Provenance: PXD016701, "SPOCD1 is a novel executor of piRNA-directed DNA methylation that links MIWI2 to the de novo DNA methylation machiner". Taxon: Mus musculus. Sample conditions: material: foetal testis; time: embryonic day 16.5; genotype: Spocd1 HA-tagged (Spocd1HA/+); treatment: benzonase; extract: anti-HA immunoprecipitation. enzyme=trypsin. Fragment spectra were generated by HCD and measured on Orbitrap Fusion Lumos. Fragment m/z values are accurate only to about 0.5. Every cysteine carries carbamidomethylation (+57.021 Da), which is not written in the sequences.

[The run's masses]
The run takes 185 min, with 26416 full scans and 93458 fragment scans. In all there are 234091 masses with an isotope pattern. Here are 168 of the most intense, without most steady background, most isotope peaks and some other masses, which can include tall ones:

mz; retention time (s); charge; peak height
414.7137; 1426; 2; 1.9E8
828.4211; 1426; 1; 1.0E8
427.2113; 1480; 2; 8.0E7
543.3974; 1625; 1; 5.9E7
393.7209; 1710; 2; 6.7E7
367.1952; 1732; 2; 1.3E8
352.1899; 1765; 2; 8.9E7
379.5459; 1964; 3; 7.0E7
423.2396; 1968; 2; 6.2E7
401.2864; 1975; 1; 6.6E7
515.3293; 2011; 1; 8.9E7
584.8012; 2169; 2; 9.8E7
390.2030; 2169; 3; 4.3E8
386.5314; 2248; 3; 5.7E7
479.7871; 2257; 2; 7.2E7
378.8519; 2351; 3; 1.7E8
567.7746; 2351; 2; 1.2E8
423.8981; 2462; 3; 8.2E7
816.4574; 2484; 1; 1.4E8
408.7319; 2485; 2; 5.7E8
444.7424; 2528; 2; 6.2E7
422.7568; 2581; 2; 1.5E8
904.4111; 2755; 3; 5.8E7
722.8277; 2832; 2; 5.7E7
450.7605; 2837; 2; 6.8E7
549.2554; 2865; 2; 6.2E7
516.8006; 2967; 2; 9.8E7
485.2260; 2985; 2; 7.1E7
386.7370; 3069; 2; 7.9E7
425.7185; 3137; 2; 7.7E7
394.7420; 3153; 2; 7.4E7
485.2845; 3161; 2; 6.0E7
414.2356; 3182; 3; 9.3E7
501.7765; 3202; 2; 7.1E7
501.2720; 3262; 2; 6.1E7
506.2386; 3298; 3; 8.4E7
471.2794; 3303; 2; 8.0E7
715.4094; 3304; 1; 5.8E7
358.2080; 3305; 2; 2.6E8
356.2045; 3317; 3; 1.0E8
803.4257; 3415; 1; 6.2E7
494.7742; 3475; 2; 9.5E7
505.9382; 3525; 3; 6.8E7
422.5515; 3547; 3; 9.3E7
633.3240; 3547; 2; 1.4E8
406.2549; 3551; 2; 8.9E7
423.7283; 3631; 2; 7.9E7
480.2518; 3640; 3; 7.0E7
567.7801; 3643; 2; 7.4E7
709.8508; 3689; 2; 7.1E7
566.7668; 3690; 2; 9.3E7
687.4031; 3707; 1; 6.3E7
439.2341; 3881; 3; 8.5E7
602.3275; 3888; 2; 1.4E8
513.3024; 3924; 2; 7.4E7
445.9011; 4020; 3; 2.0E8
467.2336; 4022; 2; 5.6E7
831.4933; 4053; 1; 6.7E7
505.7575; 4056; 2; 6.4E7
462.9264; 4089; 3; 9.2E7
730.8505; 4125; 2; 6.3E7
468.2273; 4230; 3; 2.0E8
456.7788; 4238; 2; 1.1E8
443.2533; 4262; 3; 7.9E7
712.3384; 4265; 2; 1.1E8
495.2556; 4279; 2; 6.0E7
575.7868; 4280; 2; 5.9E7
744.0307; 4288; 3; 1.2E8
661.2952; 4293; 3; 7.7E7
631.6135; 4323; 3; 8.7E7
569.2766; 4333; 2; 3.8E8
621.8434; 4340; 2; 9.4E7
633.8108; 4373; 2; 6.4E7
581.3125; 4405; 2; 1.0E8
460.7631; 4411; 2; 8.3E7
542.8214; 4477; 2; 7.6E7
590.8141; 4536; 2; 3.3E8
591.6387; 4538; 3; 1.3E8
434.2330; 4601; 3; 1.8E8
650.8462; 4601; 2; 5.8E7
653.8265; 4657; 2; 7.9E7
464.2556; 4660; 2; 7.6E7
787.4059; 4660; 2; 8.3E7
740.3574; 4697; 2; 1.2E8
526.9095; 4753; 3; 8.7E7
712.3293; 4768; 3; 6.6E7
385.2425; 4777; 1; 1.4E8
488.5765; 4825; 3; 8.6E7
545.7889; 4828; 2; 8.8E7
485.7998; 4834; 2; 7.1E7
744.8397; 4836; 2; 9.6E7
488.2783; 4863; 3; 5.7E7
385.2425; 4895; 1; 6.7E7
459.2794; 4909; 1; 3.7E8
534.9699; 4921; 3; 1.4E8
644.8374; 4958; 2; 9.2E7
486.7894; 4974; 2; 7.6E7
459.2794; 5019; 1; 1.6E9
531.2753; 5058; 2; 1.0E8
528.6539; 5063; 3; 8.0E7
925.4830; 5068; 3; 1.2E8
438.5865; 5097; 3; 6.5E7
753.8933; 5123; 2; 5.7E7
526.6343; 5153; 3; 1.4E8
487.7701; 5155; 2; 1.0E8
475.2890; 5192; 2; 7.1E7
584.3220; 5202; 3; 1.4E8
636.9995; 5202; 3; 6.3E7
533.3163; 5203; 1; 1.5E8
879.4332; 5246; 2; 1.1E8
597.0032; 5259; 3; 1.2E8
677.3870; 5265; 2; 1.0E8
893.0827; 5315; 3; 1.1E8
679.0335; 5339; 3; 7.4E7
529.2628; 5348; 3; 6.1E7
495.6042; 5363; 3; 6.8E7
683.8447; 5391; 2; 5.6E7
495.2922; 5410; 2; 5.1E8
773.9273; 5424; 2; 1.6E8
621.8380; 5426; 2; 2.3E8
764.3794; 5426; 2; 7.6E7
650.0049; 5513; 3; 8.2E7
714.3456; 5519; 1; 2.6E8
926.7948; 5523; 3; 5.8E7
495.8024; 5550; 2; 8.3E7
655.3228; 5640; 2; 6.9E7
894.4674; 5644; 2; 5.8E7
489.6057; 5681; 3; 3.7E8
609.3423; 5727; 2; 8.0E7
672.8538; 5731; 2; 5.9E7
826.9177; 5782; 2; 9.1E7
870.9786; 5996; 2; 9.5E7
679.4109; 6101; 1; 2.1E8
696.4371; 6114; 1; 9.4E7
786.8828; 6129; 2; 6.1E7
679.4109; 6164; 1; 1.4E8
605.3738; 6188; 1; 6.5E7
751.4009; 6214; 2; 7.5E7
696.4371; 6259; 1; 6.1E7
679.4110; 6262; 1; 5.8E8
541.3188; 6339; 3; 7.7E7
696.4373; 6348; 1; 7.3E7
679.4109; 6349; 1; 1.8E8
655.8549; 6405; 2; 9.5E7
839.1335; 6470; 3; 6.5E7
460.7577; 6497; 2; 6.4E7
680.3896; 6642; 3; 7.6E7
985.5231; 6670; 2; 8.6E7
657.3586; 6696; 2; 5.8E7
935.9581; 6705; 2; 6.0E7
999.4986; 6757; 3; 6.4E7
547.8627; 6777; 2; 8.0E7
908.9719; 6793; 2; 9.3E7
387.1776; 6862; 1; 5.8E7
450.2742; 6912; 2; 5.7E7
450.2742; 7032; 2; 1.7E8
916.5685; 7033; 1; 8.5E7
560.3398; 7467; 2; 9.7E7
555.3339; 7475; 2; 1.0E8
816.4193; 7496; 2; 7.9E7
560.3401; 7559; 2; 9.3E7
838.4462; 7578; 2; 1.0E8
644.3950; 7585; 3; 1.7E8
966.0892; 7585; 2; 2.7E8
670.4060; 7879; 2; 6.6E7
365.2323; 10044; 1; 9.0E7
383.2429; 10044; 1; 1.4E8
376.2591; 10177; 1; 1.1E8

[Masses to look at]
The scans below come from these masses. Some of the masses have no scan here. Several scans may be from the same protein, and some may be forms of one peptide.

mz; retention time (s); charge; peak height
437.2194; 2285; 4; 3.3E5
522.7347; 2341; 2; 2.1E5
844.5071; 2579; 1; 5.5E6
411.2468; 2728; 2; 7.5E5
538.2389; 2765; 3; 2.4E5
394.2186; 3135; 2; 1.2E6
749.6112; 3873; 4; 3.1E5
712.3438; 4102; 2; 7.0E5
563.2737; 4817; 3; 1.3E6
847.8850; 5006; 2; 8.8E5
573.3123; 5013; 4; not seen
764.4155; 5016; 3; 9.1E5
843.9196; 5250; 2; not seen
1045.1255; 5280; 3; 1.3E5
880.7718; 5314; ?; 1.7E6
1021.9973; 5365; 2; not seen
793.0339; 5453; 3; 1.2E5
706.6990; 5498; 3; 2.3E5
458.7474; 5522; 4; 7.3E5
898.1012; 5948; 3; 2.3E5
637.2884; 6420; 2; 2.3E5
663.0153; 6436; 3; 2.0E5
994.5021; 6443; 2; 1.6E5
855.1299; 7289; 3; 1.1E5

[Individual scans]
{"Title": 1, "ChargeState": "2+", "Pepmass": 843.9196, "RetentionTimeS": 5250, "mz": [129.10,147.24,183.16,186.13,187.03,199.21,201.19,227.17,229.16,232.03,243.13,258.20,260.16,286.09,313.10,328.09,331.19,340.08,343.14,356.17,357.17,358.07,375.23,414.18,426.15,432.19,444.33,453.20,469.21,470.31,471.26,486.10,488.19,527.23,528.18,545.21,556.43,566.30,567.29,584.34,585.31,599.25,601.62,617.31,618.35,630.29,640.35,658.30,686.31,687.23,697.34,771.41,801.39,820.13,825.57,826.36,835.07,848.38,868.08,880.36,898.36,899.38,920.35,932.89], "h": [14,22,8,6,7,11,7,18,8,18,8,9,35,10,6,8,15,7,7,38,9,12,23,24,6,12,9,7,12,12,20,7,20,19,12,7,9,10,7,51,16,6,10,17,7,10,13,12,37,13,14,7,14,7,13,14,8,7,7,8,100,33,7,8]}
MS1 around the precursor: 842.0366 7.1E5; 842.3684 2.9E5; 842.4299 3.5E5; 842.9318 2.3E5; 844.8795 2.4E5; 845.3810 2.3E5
Plausible peptides:
#1 CVATILMPN[Deamidated]GTPQQR - 0.98
Protein: von Willebrand factor A domain-containing protein 5A (AW551984, Q8BGF0)
Fragment annotation: 232.03 is a2; 260.16 is b2; 286.09 is y2-NH3; 313.10 is b3-H2O; 331.19 is b3; 414.18 is b4-H2O or y3-NH3; 432.19 is b4; 527.23 is b5-H2O; 545.21 is b5; 630.29 is a6; 640.35 is b6-H2O; 658.30 is b6; 686.31 is y6; 687.23 is y6+i; 771.41 is b7-H2O; 801.39 is y7; 835.07 is p-H2O(2+); 880.36 is y8-H2O; 898.36 is y8; 899.38 is y8+i

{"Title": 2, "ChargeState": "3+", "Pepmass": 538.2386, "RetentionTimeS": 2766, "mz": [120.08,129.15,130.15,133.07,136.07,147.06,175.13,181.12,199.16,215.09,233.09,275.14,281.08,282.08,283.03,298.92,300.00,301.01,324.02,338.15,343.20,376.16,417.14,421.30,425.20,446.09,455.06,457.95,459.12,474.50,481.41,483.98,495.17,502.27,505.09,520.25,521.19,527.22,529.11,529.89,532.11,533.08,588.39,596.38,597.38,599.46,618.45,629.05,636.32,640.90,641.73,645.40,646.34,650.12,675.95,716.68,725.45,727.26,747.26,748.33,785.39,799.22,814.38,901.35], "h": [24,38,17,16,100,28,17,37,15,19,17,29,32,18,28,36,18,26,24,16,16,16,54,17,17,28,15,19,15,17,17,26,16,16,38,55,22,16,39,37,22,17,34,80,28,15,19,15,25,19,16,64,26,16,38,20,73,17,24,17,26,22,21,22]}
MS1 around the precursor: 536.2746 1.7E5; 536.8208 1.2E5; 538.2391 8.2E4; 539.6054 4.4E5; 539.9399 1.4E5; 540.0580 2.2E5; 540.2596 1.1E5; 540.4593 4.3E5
Plausible peptides:
#1 YCNCNSSMPRPVK - 0.99
Protein: Phosphofurin acidic cluster sorting protein 1 (Pacs1, Q8K212)
Fragment annotation: 129.15 is y1-H2O; 136.07 is imm(Y); 147.06 is y1; 298.92 is y5(2+); 324.02 is b2; 343.20 is y3; 481.41 is y4-H2O; 588.39 is y10(2+); 596.38 is y5; 597.38 is y5+i; 645.40 is y11(2+); 725.45 is y12(2+); 727.26 is y6; 799.22 is b6; 814.38 is y7; 901.35 is y8

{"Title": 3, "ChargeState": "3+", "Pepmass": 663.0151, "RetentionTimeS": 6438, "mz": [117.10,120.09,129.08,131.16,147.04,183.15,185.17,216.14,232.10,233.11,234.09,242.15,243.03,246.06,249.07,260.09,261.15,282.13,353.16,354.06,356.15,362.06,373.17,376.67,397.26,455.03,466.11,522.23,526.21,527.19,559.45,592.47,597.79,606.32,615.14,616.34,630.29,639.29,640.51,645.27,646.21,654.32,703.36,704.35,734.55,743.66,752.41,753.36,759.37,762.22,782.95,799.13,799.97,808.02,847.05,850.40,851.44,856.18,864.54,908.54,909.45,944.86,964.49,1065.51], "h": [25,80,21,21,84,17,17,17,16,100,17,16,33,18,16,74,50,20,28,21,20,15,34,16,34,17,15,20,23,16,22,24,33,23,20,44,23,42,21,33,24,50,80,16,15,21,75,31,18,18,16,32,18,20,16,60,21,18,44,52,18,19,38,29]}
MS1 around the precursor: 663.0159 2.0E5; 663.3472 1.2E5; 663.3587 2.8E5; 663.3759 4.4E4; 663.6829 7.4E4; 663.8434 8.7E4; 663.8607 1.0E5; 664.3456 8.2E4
Plausible peptides:
#1 VCLQNFESTGVLLEHLK - 0.99
Protein: Zinc finger protein PLAG1 (Plag1, Q9QYE0)
Fragment annotation: 120.09 is imm(F); 129.08 is y1-H2O; 147.04 is y1; 232.10 is a2; 242.15 is y2-H2O or b2-H2O; 260.09 is b2 or y2; 373.17 is b3; 376.67 is y6(2+); 397.26 is y3; 455.03 is y8(2+); 526.21 is y4; 615.14 is b5; 630.29 is y16(3+); 639.29 is y5; 752.41 is y6; 753.36 is y6+i; 762.22 is b6; 808.02 is y14(2+); 864.54 is y15(2+) or b15(2+); 908.54 is y8; 909.45 is y8+i

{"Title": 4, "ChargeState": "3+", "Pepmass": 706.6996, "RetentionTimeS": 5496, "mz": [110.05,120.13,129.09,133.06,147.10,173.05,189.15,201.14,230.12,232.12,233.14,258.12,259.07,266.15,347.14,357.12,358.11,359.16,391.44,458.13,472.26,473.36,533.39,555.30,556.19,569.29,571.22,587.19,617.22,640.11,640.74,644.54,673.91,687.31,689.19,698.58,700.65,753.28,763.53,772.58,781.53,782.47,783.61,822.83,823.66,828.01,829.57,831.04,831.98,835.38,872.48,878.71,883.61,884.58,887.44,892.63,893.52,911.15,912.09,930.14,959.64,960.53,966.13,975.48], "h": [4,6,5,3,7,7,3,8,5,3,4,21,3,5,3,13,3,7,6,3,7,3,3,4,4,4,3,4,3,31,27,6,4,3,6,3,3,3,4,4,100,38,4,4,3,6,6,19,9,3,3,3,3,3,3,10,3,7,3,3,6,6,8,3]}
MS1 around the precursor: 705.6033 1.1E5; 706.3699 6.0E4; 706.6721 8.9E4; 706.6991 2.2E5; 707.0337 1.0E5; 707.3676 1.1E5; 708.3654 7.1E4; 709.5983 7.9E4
Plausible peptides:
#1 VTPCVPCSLEGHPLVLPSR - 0.90
Protein: Sacsin (Sacs, Q9JLC8)
Fragment annotation: 110.05 is imm(H); 201.14 is b2; 359.16 is y3; 458.13 is b4; 472.26 is y4; 571.22 is y5; 640.11 is y17(3+); 763.53 is y7-H2O; 781.53 is y7; 782.47 is y7+i; 831.04 is y15(2+); 911.15 is y16(2+); 959.64 is y17(2+); 975.48 is y9

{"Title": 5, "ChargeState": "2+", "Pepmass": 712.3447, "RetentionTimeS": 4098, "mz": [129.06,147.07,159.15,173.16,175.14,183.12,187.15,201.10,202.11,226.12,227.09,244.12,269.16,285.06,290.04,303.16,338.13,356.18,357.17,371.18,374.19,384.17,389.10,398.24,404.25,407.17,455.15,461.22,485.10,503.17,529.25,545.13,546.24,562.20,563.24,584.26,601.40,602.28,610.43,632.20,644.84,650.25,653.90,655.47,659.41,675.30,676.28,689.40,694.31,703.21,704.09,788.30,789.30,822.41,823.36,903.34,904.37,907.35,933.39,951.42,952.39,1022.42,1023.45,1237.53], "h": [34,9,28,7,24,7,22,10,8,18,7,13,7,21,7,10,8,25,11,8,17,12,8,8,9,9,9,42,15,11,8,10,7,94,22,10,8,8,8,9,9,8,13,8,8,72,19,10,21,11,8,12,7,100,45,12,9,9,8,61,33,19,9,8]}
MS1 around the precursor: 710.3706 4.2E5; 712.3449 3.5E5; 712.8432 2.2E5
Plausible peptides:
#1 VSGGTAEFITGNDR - 0.99
Protein: von Willebrand factor A domain-containing protein 5A (AW551984, Q8BGF0)
Fragment annotation: 159.15 is a2; 175.14 is y1; 187.15 is b2; 226.12 is b3-H2O; 244.12 is b3; 290.04 is y2; 374.19 is a5; 384.17 is b5-H2O; 404.25 is y3; 455.15 is b6-H2O; 461.22 is y4; 545.13 is y5-NH3; 562.20 is y5; 563.24 is y5+i; 584.26 is b7-H2O; 602.28 is b7; 610.43 is y12-H2O(2+); 653.90 is y13-H2O(2+); 675.30 is y6; 676.28 is y6+i; 703.21 is p-H2O(2+); 822.41 is y7; 823.36 is y7+i; 933.39 is y8-H2O; 951.42 is y8; 952.39 is y8+i; 1022.42 is y9; 1023.45 is y9+i; 1237.53 is y12

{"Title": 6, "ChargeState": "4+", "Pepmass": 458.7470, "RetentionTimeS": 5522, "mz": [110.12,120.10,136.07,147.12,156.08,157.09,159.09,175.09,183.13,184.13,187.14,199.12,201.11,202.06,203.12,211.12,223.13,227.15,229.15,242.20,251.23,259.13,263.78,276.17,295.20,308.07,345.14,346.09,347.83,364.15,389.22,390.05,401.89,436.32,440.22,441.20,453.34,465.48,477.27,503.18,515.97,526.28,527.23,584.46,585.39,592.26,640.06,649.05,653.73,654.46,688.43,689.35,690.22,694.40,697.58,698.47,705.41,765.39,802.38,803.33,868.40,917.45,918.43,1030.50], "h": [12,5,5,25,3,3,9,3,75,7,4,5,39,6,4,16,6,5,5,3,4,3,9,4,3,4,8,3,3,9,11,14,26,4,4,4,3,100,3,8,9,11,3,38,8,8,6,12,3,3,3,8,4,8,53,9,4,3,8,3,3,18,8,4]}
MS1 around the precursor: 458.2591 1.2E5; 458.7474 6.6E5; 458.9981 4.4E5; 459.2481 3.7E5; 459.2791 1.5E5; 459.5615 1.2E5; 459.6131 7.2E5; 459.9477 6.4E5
Plausible peptides:
#1 EVPIPEHIDIYHLTR - 0.99
Protein: ATP-binding cassette sub-family F member 2 (Abcf2, Q99LE6)
Fragment annotation: 110.12 is imm(H); 136.07 is imm(Y); 175.09 is y1; 201.11 is a2; 211.12 is b2-H2O; 229.15 is b2; 259.13 is y2-NH3; 263.78 is y4(2+); 276.17 is y2; 345.14 is y5(2+); 389.22 is y3; 390.05 is y9(3+); 401.89 is b7(2+) or y6(2+); 465.48 is y11(3+); 515.97 is y8(2+) or b9(2+); 526.28 is y4; 527.23 is y4+i; 584.46 is y9(2+); 649.05 is y10(2+); 653.73 is b11(2+); 689.35 is y5; 690.22 is y5+i; 697.58 is y11(2+); 917.45 is y7; 918.43 is y7+i

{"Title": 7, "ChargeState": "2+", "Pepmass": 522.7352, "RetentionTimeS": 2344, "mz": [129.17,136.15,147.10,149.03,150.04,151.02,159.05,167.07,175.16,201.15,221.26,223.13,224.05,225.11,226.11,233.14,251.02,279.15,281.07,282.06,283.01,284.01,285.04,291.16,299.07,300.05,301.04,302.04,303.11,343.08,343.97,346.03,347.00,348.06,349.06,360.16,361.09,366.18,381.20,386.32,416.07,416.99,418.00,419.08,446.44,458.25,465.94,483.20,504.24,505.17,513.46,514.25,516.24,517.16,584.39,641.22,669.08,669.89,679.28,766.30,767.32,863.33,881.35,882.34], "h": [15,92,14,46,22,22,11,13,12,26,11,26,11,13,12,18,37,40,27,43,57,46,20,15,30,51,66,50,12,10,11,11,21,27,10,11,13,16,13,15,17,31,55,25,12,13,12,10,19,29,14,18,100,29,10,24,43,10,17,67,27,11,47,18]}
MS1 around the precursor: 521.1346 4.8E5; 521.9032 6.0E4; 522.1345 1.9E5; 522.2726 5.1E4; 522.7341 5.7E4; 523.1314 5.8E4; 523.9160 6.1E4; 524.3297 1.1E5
Plausible peptides:
#1 YDSYPQGSK - 0.99
Protein: von Willebrand factor A domain-containing protein 5A (AW551984, Q8BGF0)
Fragment annotation: 147.10 is y1; 251.02 is a2; 279.15 is b2; 291.16 is y3; 348.06 is b3-H2O; 366.18 is b3; 516.24 is y5; 517.16 is y5+i; 679.28 is y6; 766.30 is y7; 767.32 is y7+i; 863.33 is y8-H2O; 881.35 is y8; 882.34 is y8+i

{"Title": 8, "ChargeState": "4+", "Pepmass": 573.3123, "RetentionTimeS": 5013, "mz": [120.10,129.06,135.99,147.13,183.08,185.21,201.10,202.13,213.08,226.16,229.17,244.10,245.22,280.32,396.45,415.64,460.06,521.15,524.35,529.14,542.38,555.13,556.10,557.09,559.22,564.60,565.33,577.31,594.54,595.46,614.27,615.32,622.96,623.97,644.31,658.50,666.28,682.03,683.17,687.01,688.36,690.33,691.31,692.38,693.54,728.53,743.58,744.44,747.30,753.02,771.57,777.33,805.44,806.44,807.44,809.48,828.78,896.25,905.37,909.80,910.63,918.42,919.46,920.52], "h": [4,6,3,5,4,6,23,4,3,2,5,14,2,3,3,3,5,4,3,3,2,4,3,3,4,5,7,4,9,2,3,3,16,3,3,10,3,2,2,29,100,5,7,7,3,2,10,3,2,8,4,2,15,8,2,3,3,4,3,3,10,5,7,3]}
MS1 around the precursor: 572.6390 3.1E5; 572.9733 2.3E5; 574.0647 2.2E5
Plausible peptides:
#1 DIPRPILLGAGPNRPSDGGYPK - 0.99
Protein: von Willebrand factor A domain-containing protein 5A (AW551984, Q8BGF0)
Fragment annotation: 129.06 is y1-H2O; 135.99 is imm(Y); 147.13 is y1; 201.10 is a2; 226.16 is y2-H2O; 229.17 is b2; 244.10 is y2; 521.15 is y5; 594.54 is y11(2+); 622.96 is y12(2+); 658.50 is y13(2+); 687.01 is y14(2+); 688.36 is y20(3+); 743.58 is y15(2+); 805.44 is b7; 806.44 is b7+i

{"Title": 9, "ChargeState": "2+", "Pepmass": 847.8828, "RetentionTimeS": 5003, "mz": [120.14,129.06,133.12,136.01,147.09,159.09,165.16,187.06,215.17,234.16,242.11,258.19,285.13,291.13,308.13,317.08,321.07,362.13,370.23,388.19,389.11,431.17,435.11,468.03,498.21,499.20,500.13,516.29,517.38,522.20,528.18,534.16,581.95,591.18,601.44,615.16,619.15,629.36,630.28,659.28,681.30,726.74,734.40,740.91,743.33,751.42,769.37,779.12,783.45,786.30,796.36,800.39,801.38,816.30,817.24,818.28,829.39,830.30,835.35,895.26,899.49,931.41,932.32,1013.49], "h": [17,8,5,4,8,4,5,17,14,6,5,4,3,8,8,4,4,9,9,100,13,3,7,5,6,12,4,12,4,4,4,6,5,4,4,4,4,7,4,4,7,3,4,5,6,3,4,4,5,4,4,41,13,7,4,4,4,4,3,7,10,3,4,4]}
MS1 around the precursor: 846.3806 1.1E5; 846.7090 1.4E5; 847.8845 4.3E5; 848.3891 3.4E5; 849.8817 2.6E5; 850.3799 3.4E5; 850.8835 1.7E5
Plausible peptides:
#1 DVFCCNVGNLQPGSK - 0.99
Protein: von Willebrand factor A domain-containing protein 5A (AW551984, Q8BGF0)
Fragment annotation: 120.14 is imm(F); 129.06 is y1-H2O; 147.09 is y1; 187.06 is a2; 215.17 is b2; 234.16 is y2; 291.13 is y3; 362.13 is b3; 370.23 is y4-H2O; 388.19 is y4; 389.11 is y4+i; 499.20 is y5-NH3; 500.13 is y5-NH3+i; 516.29 is y5; 517.38 is y5+i; 522.20 is b4; 629.36 is y6; 743.33 is y7; 779.12 is b6-NH3; 783.45 is y8-NH3; 796.36 is b6; 800.39 is y8; 801.38 is y8+i; 895.26 is b7; 899.49 is y9; 1013.49 is y10

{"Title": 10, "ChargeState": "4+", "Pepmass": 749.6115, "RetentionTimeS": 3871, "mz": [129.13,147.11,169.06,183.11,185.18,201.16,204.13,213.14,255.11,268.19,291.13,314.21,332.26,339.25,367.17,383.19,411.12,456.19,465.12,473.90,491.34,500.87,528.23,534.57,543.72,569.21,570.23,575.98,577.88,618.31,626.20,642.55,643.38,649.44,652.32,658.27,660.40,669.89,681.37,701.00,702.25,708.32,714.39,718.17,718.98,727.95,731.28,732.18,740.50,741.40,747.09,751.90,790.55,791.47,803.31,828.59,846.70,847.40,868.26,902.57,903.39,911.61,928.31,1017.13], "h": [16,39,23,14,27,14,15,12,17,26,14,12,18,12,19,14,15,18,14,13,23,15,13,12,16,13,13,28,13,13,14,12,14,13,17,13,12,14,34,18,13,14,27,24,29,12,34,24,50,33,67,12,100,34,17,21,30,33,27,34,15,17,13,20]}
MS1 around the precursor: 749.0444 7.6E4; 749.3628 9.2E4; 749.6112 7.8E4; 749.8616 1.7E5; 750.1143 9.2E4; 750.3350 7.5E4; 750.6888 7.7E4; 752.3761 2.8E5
Plausible peptides:
#1 SPRDPQCSASSELSGPSTPLHTSSPVQGK as its M+1 isotope - 0.99
Protein: Tensin-2 (Tns2, Q8CGB6)
Fragment annotation: 129.13 is y1-H2O; 147.11 is y1; 185.18 is b2; 204.13 is y2; 314.21 is y3-H2O; 332.26 is y3; 456.19 is b4; 528.23 is y5; 543.72 is b10(2+); 575.98 is y11(2+); 669.89 is y13(2+); 681.37 is b6; 708.32 is b13(2+); 747.09 is y15(2+); 751.90 is b14(2+); 790.55 is y16(2+); 803.31 is y8; 846.70 is y17(2+); 911.61 is y18(2+); 928.31 is b8

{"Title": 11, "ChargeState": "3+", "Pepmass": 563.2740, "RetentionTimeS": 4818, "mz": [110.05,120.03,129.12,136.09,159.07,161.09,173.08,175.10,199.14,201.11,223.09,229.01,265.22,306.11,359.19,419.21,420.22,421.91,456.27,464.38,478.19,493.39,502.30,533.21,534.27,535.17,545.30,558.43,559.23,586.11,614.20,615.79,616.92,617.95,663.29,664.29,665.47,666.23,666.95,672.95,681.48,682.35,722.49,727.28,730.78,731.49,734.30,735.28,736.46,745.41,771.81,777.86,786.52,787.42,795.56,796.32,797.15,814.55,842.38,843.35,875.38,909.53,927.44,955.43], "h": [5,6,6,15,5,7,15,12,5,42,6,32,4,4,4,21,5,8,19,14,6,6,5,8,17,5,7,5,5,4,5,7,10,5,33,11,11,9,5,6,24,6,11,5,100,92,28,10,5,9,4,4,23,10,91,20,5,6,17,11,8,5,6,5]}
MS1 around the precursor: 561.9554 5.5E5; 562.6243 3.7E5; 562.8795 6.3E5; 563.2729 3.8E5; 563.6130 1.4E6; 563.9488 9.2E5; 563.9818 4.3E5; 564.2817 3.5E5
Plausible peptides:
#1 GGGGESGHRPAVPPPCR - 0.25
#2 none of these - 0.75
Protein: Uncharacterized protein (C230012O17Rik, Q8C813), if the peptide is right
Fragment annotation: 110.05 is imm(H); 175.10 is y1; 201.11 is a4; 229.01 is b4; 502.30 is b7; 730.78 is y13(2+); 795.56 is b9

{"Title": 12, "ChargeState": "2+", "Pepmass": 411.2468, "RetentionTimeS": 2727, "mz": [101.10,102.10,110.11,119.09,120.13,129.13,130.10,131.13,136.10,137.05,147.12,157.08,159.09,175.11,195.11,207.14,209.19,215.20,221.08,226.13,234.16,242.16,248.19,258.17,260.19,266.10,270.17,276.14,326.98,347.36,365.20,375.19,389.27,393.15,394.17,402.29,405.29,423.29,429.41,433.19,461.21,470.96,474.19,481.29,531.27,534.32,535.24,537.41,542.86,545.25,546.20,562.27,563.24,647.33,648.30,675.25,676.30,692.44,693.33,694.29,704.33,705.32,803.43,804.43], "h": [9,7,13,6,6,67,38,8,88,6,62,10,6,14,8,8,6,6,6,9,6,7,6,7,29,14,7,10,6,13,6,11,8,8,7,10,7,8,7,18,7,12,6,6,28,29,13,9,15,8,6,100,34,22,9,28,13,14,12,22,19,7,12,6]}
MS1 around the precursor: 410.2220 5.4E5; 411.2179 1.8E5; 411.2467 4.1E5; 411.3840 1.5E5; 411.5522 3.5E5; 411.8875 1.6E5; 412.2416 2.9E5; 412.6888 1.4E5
Plausible peptides:
#1 KYAQAIK - 0.50
#2 QFKSALK - 0.10
#3 none of these - 0.40
The evidence is split between these peptides.
Fragment annotation under the best match: 101.10 is a1; 129.13 is y1-H2O; 136.10 is imm(Y); 147.12 is y1; 242.16 is y2-H2O; 260.19 is y2; 347.36 is y6(2+); 402.29 is p-H2O(2+); 474.19 is b4-NH3; 534.32 is a5; 545.25 is b5-NH3; 562.27 is b5; 563.24 is b5+i; 647.33 is a6; 675.25 is b6; 693.33 is y6

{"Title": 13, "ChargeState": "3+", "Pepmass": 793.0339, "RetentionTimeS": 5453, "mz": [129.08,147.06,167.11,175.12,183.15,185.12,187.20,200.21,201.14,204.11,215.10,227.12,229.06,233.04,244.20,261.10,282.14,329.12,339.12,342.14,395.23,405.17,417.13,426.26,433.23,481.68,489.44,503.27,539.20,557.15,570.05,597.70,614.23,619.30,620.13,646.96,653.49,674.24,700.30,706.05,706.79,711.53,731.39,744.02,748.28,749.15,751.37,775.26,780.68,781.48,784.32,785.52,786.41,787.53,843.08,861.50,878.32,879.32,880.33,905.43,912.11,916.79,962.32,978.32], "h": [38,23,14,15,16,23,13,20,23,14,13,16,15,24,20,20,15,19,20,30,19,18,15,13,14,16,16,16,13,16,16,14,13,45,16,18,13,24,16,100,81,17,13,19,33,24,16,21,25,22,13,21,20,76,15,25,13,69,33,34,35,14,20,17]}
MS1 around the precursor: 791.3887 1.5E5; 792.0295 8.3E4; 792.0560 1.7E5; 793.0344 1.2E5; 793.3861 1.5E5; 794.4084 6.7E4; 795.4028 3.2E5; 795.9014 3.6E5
Plausible peptides:
#1 EMPPSEKTPLQCVMEVDTER as its M+1 isotope - 0.85
#2 none of these - 0.15
Protein: ATP-binding cassette sub-family F member 2 (Abcf2, Q99LE6)
Fragment annotation: 175.12 is y1; 233.04 is a2; 261.10 is b2; 405.17 is y3; 619.30 is y5; 620.13 is y5+i; 706.05 is y18(3+); 748.28 is y6; 879.32 is y7; 880.33 is y7+i; 978.32 is y8

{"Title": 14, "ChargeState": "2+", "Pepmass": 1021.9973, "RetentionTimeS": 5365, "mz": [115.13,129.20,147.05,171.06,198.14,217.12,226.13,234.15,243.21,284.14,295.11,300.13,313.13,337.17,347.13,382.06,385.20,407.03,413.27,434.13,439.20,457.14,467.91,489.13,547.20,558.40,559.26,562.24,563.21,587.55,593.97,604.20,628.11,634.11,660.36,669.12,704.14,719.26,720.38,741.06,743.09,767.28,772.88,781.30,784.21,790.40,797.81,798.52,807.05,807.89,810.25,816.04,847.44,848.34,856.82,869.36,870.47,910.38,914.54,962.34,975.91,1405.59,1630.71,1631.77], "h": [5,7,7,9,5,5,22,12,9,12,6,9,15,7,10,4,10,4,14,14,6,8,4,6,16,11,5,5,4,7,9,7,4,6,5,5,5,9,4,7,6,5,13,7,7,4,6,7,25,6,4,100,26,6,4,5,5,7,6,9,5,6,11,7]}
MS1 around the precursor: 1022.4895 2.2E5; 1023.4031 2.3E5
Plausible peptides:
#1 LGLEPQSGSPDDGAGDLSLSK - 0.99
Protein: Zinc finger protein PLAG1 (Plag1, Q9QYE0)
Fragment annotation: 147.05 is y1; 171.06 is b2; 217.12 is y2-NH3; 234.15 is y2; 284.14 is b3; 347.13 is y3; 385.20 is a4; 413.27 is b4; 434.13 is y4; 547.20 is y5; 719.26 is y7; 720.38 is y7+i; 767.28 is y16(2+); 790.40 is y8; 807.05 is y17-H2O(2+); 816.04 is y17(2+); 847.44 is y9; 848.34 is y9+i; 869.36 is b9; 962.34 is y10; 1405.59 is y15; 1630.71 is y17; 1631.77 is y17+i

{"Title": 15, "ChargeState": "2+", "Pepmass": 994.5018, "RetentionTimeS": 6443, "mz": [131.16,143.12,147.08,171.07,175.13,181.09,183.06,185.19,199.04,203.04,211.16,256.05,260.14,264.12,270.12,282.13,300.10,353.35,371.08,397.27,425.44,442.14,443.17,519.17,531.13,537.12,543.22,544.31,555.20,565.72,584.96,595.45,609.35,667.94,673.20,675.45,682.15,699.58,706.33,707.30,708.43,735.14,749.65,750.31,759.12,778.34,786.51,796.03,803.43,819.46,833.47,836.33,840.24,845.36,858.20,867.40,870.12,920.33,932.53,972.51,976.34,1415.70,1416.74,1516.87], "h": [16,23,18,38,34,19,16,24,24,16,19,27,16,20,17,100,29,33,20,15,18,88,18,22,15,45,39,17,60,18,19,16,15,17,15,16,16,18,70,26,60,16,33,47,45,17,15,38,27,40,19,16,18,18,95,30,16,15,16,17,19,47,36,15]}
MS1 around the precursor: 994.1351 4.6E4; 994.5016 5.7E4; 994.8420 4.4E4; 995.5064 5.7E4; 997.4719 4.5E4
Plausible peptides:
#1 DSAPTTPTSPTEFLTPGLR - 0.99
Protein: Sacsin (Sacs, Q9JLC8)
Fragment annotation: 175.13 is y1; 185.19 is b2-H2O; 203.04 is b2; 256.05 is b3-H2O; 270.12 is y2-H2O; 371.08 is b4; 442.14 is y4; 443.17 is y4+i; 543.22 is y5; 544.31 is y5+i; 555.20 is b6-H2O; 565.72 is y10(2+); 609.35 is y11(2+); 708.43 is y13(2+); 759.12 is y14(2+); 803.43 is y7; 840.24 is b9-H2O; 858.20 is b9 or y16(2+); 932.53 is y8; 1415.70 is y13; 1416.74 is y13+i; 1516.87 is y14

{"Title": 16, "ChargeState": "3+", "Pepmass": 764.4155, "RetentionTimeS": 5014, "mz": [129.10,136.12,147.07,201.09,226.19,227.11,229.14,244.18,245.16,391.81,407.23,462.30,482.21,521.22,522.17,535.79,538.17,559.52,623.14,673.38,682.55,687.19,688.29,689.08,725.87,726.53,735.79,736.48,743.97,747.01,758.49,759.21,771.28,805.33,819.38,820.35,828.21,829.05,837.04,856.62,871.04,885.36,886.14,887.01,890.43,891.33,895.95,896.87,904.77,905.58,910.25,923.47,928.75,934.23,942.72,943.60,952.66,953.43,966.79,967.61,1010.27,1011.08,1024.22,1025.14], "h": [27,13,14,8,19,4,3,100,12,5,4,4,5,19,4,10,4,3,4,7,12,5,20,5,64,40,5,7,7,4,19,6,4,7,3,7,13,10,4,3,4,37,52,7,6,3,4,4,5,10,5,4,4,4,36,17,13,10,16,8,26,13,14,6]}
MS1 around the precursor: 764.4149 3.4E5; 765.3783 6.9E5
Plausible peptides:
#1 DIPRPILLGAGPNRPSDGGYPK as its M+1 isotope - 0.98
Protein: von Willebrand factor A domain-containing protein 5A (AW551984, Q8BGF0)
Fragment annotation: 129.10 is y1-H2O; 136.12 is imm(Y); 147.07 is y1; 201.09 is a2; 226.19 is y2-H2O; 229.14 is b2; 244.18 is y2; 407.23 is y3; 482.21 is b4; 521.22 is y5; 522.17 is y5+i; 688.29 is y20(3+); 725.87 is y21(3+); 758.49 is p-H2O(3+); 805.33 is b7; 820.35 is y8; 828.21 is b16(2+); 856.62 is y17(2+); 885.36 is b17(2+); 942.72 is b19(2+); 1024.22 is b20(2+)

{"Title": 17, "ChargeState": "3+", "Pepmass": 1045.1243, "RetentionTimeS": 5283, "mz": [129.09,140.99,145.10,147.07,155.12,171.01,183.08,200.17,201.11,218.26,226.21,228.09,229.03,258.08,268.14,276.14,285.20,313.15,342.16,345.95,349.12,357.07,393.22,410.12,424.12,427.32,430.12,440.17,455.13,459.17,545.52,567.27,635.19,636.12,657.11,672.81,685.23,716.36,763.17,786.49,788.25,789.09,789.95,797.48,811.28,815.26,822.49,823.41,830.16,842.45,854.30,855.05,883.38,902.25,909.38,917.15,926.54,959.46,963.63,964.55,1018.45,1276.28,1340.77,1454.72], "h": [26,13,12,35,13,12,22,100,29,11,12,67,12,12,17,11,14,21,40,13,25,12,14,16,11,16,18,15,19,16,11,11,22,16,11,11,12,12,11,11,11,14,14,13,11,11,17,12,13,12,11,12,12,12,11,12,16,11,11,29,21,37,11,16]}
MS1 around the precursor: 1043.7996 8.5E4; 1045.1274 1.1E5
Plausible peptides:
#1 NLGGLETEDDYGYQGHVQTCNFSAQMAK - 0.90
Protein: Cathepsin F (Ctsf, Q9R013)
Fragment annotation: 129.09 is y1-H2O; 147.07 is y1; 200.17 is a2 or y2-H2O; 228.09 is b2; 268.14 is b3-NH3; 285.20 is b3; 342.16 is b4; 349.12 is y3; 455.13 is b5; 459.17 is y4-H2O; 567.27 is b6-NH3; 635.19 is y6; 685.23 is b7; 789.95 is y14(2+); 854.30 is y15(2+); 926.54 is y16-H2O(2+)

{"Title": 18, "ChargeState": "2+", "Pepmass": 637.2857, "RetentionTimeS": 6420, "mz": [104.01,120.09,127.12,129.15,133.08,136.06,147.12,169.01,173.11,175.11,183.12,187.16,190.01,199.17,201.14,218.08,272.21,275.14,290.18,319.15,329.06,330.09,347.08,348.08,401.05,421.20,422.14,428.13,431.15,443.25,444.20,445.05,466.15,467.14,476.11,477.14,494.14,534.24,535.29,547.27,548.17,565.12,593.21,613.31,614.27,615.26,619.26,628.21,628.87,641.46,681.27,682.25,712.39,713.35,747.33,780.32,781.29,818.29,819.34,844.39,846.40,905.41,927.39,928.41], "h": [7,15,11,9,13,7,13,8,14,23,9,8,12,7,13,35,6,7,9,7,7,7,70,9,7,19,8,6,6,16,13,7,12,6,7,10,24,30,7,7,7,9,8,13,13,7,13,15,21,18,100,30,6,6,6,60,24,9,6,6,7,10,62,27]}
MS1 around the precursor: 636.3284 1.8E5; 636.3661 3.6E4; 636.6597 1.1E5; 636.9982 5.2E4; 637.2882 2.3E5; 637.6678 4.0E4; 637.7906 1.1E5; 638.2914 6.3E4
Plausible peptides:
#1 CGEFVFLMDR - 0.99
Protein: von Willebrand factor A domain-containing protein 5A (AW551984, Q8BGF0)
Fragment annotation: 104.01 is imm(M); 120.09 is imm(F); 133.08 is a1; 175.11 is y1; 190.01 is a2; 218.08 is b2; 272.21 is y2-H2O; 290.18 is y2; 319.15 is a3; 329.06 is b3-H2O; 347.08 is b3; 421.20 is y3; 466.15 is a4; 476.11 is b4-H2O; 494.14 is b4; 534.24 is y4; 535.29 is y4+i; 593.21 is b5; 628.21 is p-H2O(2+); 681.27 is y5; 682.25 is y5+i; 780.32 is y6; 781.29 is y6+i; 927.39 is y7; 928.41 is y7+i

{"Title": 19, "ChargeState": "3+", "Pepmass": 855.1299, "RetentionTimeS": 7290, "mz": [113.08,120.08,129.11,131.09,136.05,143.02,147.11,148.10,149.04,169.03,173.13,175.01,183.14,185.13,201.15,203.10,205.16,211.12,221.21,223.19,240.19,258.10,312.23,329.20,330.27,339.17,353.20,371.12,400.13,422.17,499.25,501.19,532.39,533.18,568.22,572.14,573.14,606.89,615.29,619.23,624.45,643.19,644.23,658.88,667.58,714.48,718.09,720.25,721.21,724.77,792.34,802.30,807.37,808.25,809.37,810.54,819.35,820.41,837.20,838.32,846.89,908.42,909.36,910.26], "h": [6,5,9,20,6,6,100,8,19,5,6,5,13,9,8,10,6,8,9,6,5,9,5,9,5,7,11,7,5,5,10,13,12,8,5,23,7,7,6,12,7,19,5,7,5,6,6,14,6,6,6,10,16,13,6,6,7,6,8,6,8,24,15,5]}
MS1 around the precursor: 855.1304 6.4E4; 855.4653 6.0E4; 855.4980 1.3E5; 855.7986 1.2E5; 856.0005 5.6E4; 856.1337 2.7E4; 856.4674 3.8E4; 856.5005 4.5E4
Plausible peptides:
#1 AVSLQPLTYGTVSPIQTSTSPLFR - 0.90
Protein: Poly(A) RNA polymerase GLD2 (Tent2, Q91YI6)
Fragment annotation: 120.08 is imm(F); 136.05 is imm(Y); 143.02 is a2; 175.01 is y1; 258.10 is b3; 353.20 is b4-H2O; 371.12 is b4; 499.25 is b5; 532.39 is y4; 619.23 is y5; 720.25 is y6; 721.21 is y6+i; 807.37 is y7; 819.35 is b16-H2O(2+); 908.42 is y8; 909.36 is y8+i

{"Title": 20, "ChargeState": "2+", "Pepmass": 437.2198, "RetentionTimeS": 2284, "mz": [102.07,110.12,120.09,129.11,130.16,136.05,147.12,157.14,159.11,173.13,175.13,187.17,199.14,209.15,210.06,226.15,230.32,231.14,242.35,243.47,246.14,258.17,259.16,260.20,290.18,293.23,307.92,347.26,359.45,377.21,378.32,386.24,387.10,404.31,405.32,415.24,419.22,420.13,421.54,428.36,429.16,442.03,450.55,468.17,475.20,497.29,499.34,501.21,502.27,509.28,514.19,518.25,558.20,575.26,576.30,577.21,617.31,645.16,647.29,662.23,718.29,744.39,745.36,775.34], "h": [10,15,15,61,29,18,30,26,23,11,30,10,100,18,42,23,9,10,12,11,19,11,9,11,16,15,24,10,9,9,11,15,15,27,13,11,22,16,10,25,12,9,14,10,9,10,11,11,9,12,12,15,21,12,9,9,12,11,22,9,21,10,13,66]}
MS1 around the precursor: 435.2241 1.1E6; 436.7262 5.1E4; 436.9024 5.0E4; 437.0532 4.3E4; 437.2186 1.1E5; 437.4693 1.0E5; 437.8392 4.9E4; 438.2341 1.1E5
Plausible peptides: no confident match

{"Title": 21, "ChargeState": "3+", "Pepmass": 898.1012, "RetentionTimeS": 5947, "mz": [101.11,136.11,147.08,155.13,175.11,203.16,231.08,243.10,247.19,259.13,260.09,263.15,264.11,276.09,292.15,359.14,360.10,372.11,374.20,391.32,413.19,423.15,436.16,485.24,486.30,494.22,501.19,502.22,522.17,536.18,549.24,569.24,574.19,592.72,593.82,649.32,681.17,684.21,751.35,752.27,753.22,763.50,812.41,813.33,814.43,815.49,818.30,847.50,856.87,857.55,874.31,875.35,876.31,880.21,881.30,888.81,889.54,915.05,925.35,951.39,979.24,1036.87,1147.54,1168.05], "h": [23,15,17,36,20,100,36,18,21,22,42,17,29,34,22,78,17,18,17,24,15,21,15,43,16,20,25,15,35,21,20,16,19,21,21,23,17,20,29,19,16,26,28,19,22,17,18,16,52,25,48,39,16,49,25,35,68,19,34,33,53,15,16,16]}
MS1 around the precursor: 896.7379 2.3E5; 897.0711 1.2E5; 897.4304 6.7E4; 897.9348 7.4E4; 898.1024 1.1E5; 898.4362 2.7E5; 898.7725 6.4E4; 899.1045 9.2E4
Plausible peptides:
#1 VMQYVN[Deamidated]GATTTHQLPVAEAMLTCR - 0.95
Protein: Phosphofurin acidic cluster sorting protein 1 (Pacs1, Q8K212)
Fragment annotation: 136.11 is imm(Y); 175.11 is y1; 203.16 is a2; 231.08 is b2; 359.14 is b3; 360.10 is b3+i; 436.16 is y3; 494.22 is a4; 522.17 is b4; 549.24 is y4; 751.35 is y6; 763.50 is y13(2+); 880.21 is y7; 881.30 is y7+i; 915.05 is y16(2+); 951.39 is y8; 979.24 is y18(2+); 1036.87 is y19(2+); 1147.54 is y10; 1168.05 is y21(2+)

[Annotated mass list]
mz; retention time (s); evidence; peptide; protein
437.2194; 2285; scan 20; unassigned; -
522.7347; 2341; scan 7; YDSYPQGSK; von Willebrand factor A domain-containing protein 5A (Q8BGF0)
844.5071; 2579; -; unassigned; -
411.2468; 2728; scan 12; KYAQAIK (only a guess); -
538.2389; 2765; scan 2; YCNCNSSMPRPVK; Pacs1
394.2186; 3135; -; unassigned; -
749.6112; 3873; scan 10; SPRDPQCSASSELSGPSTPLHTSSPVQGK as its M+1 isotope; Tns2
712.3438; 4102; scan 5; VSGGTAEFITGNDR; von Willebrand factor A domain-containing protein 5A (Q8BGF0)
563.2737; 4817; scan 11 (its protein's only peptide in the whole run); GGGGESGHRPAVPPPCR (only a guess); Uncharacterized protein (Q8C813), if the peptide is right (rests on one peptide)
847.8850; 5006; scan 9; DVFCCNVGNLQPGSK; von Willebrand factor A domain-containing protein 5A (Q8BGF0)
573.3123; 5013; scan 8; DIPRPILLGAGPNRPSDGGYPK; von Willebrand factor A domain-containing protein 5A (Q8BGF0)
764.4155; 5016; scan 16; DIPRPILLGAGPNRPSDGGYPK as its M+1 isotope; von Willebrand factor A domain-containing protein 5A (Q8BGF0)
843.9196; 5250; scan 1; CVATILMPN[Deamidated]GTPQQR; von Willebrand factor A domain-containing protein 5A (Q8BGF0)
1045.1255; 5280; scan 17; NLGGLETEDDYGYQGHVQTCNFSAQMAK; Ctsf
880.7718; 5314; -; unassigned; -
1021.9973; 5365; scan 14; LGLEPQSGSPDDGAGDLSLSK; Plag1
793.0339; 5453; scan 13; EMPPSEKTPLQCVMEVDTER as its M+1 isotope; Abcf2
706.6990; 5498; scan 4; VTPCVPCSLEGHPLVLPSR; Sacs
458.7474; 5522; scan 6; EVPIPEHIDIYHLTR; Abcf2
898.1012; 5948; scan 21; VMQYVN[Deamidated]GATTTHQLPVAEAMLTCR; Pacs1
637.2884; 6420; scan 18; CGEFVFLMDR; von Willebrand factor A domain-containing protein 5A (Q8BGF0)
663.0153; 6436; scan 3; VCLQNFESTGVLLEHLK; Plag1
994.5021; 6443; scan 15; DSAPTTPTSPTEFLTPGLR; Sacs
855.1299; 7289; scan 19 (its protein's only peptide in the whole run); AVSLQPLTYGTVSPIQTSTSPLFR; Tent2 (rests on one peptide)

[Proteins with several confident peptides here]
- Scans 1, 5, 7, 8, 9, 16 and 18: 6 peptides of von Willebrand factor A domain-containing protein 5A (AW551984, Q8BGF0). These scans cover residues 108-122, 279-288, 436-449, 607-628, 649-663 and 687-695 of its 804 residues.
- Scans 2 and 21: 2 peptides of Phosphofurin acidic cluster sorting protein 1 (Pacs1, Q8K212). These scans cover residues 611-623 and 708-731 of its 961 residues.
- Scans 3 and 14: 2 peptides of Zinc finger protein PLAG1 (Plag1, Q9QYE0). These scans cover residues 154-170 and 381-401 of its 499 residues.
- Scans 4 and 15: 2 peptides of Sacsin (Sacs, Q9JLC8). These scans cover residues 2096-2114 and 4258-4276 of its 4582 residues.
- Scans 6 and 13: 2 peptides of ATP-binding cassette sub-family F member 2 (Abcf2, Q99LE6). These scans cover residues 140-174 of its 628 residues.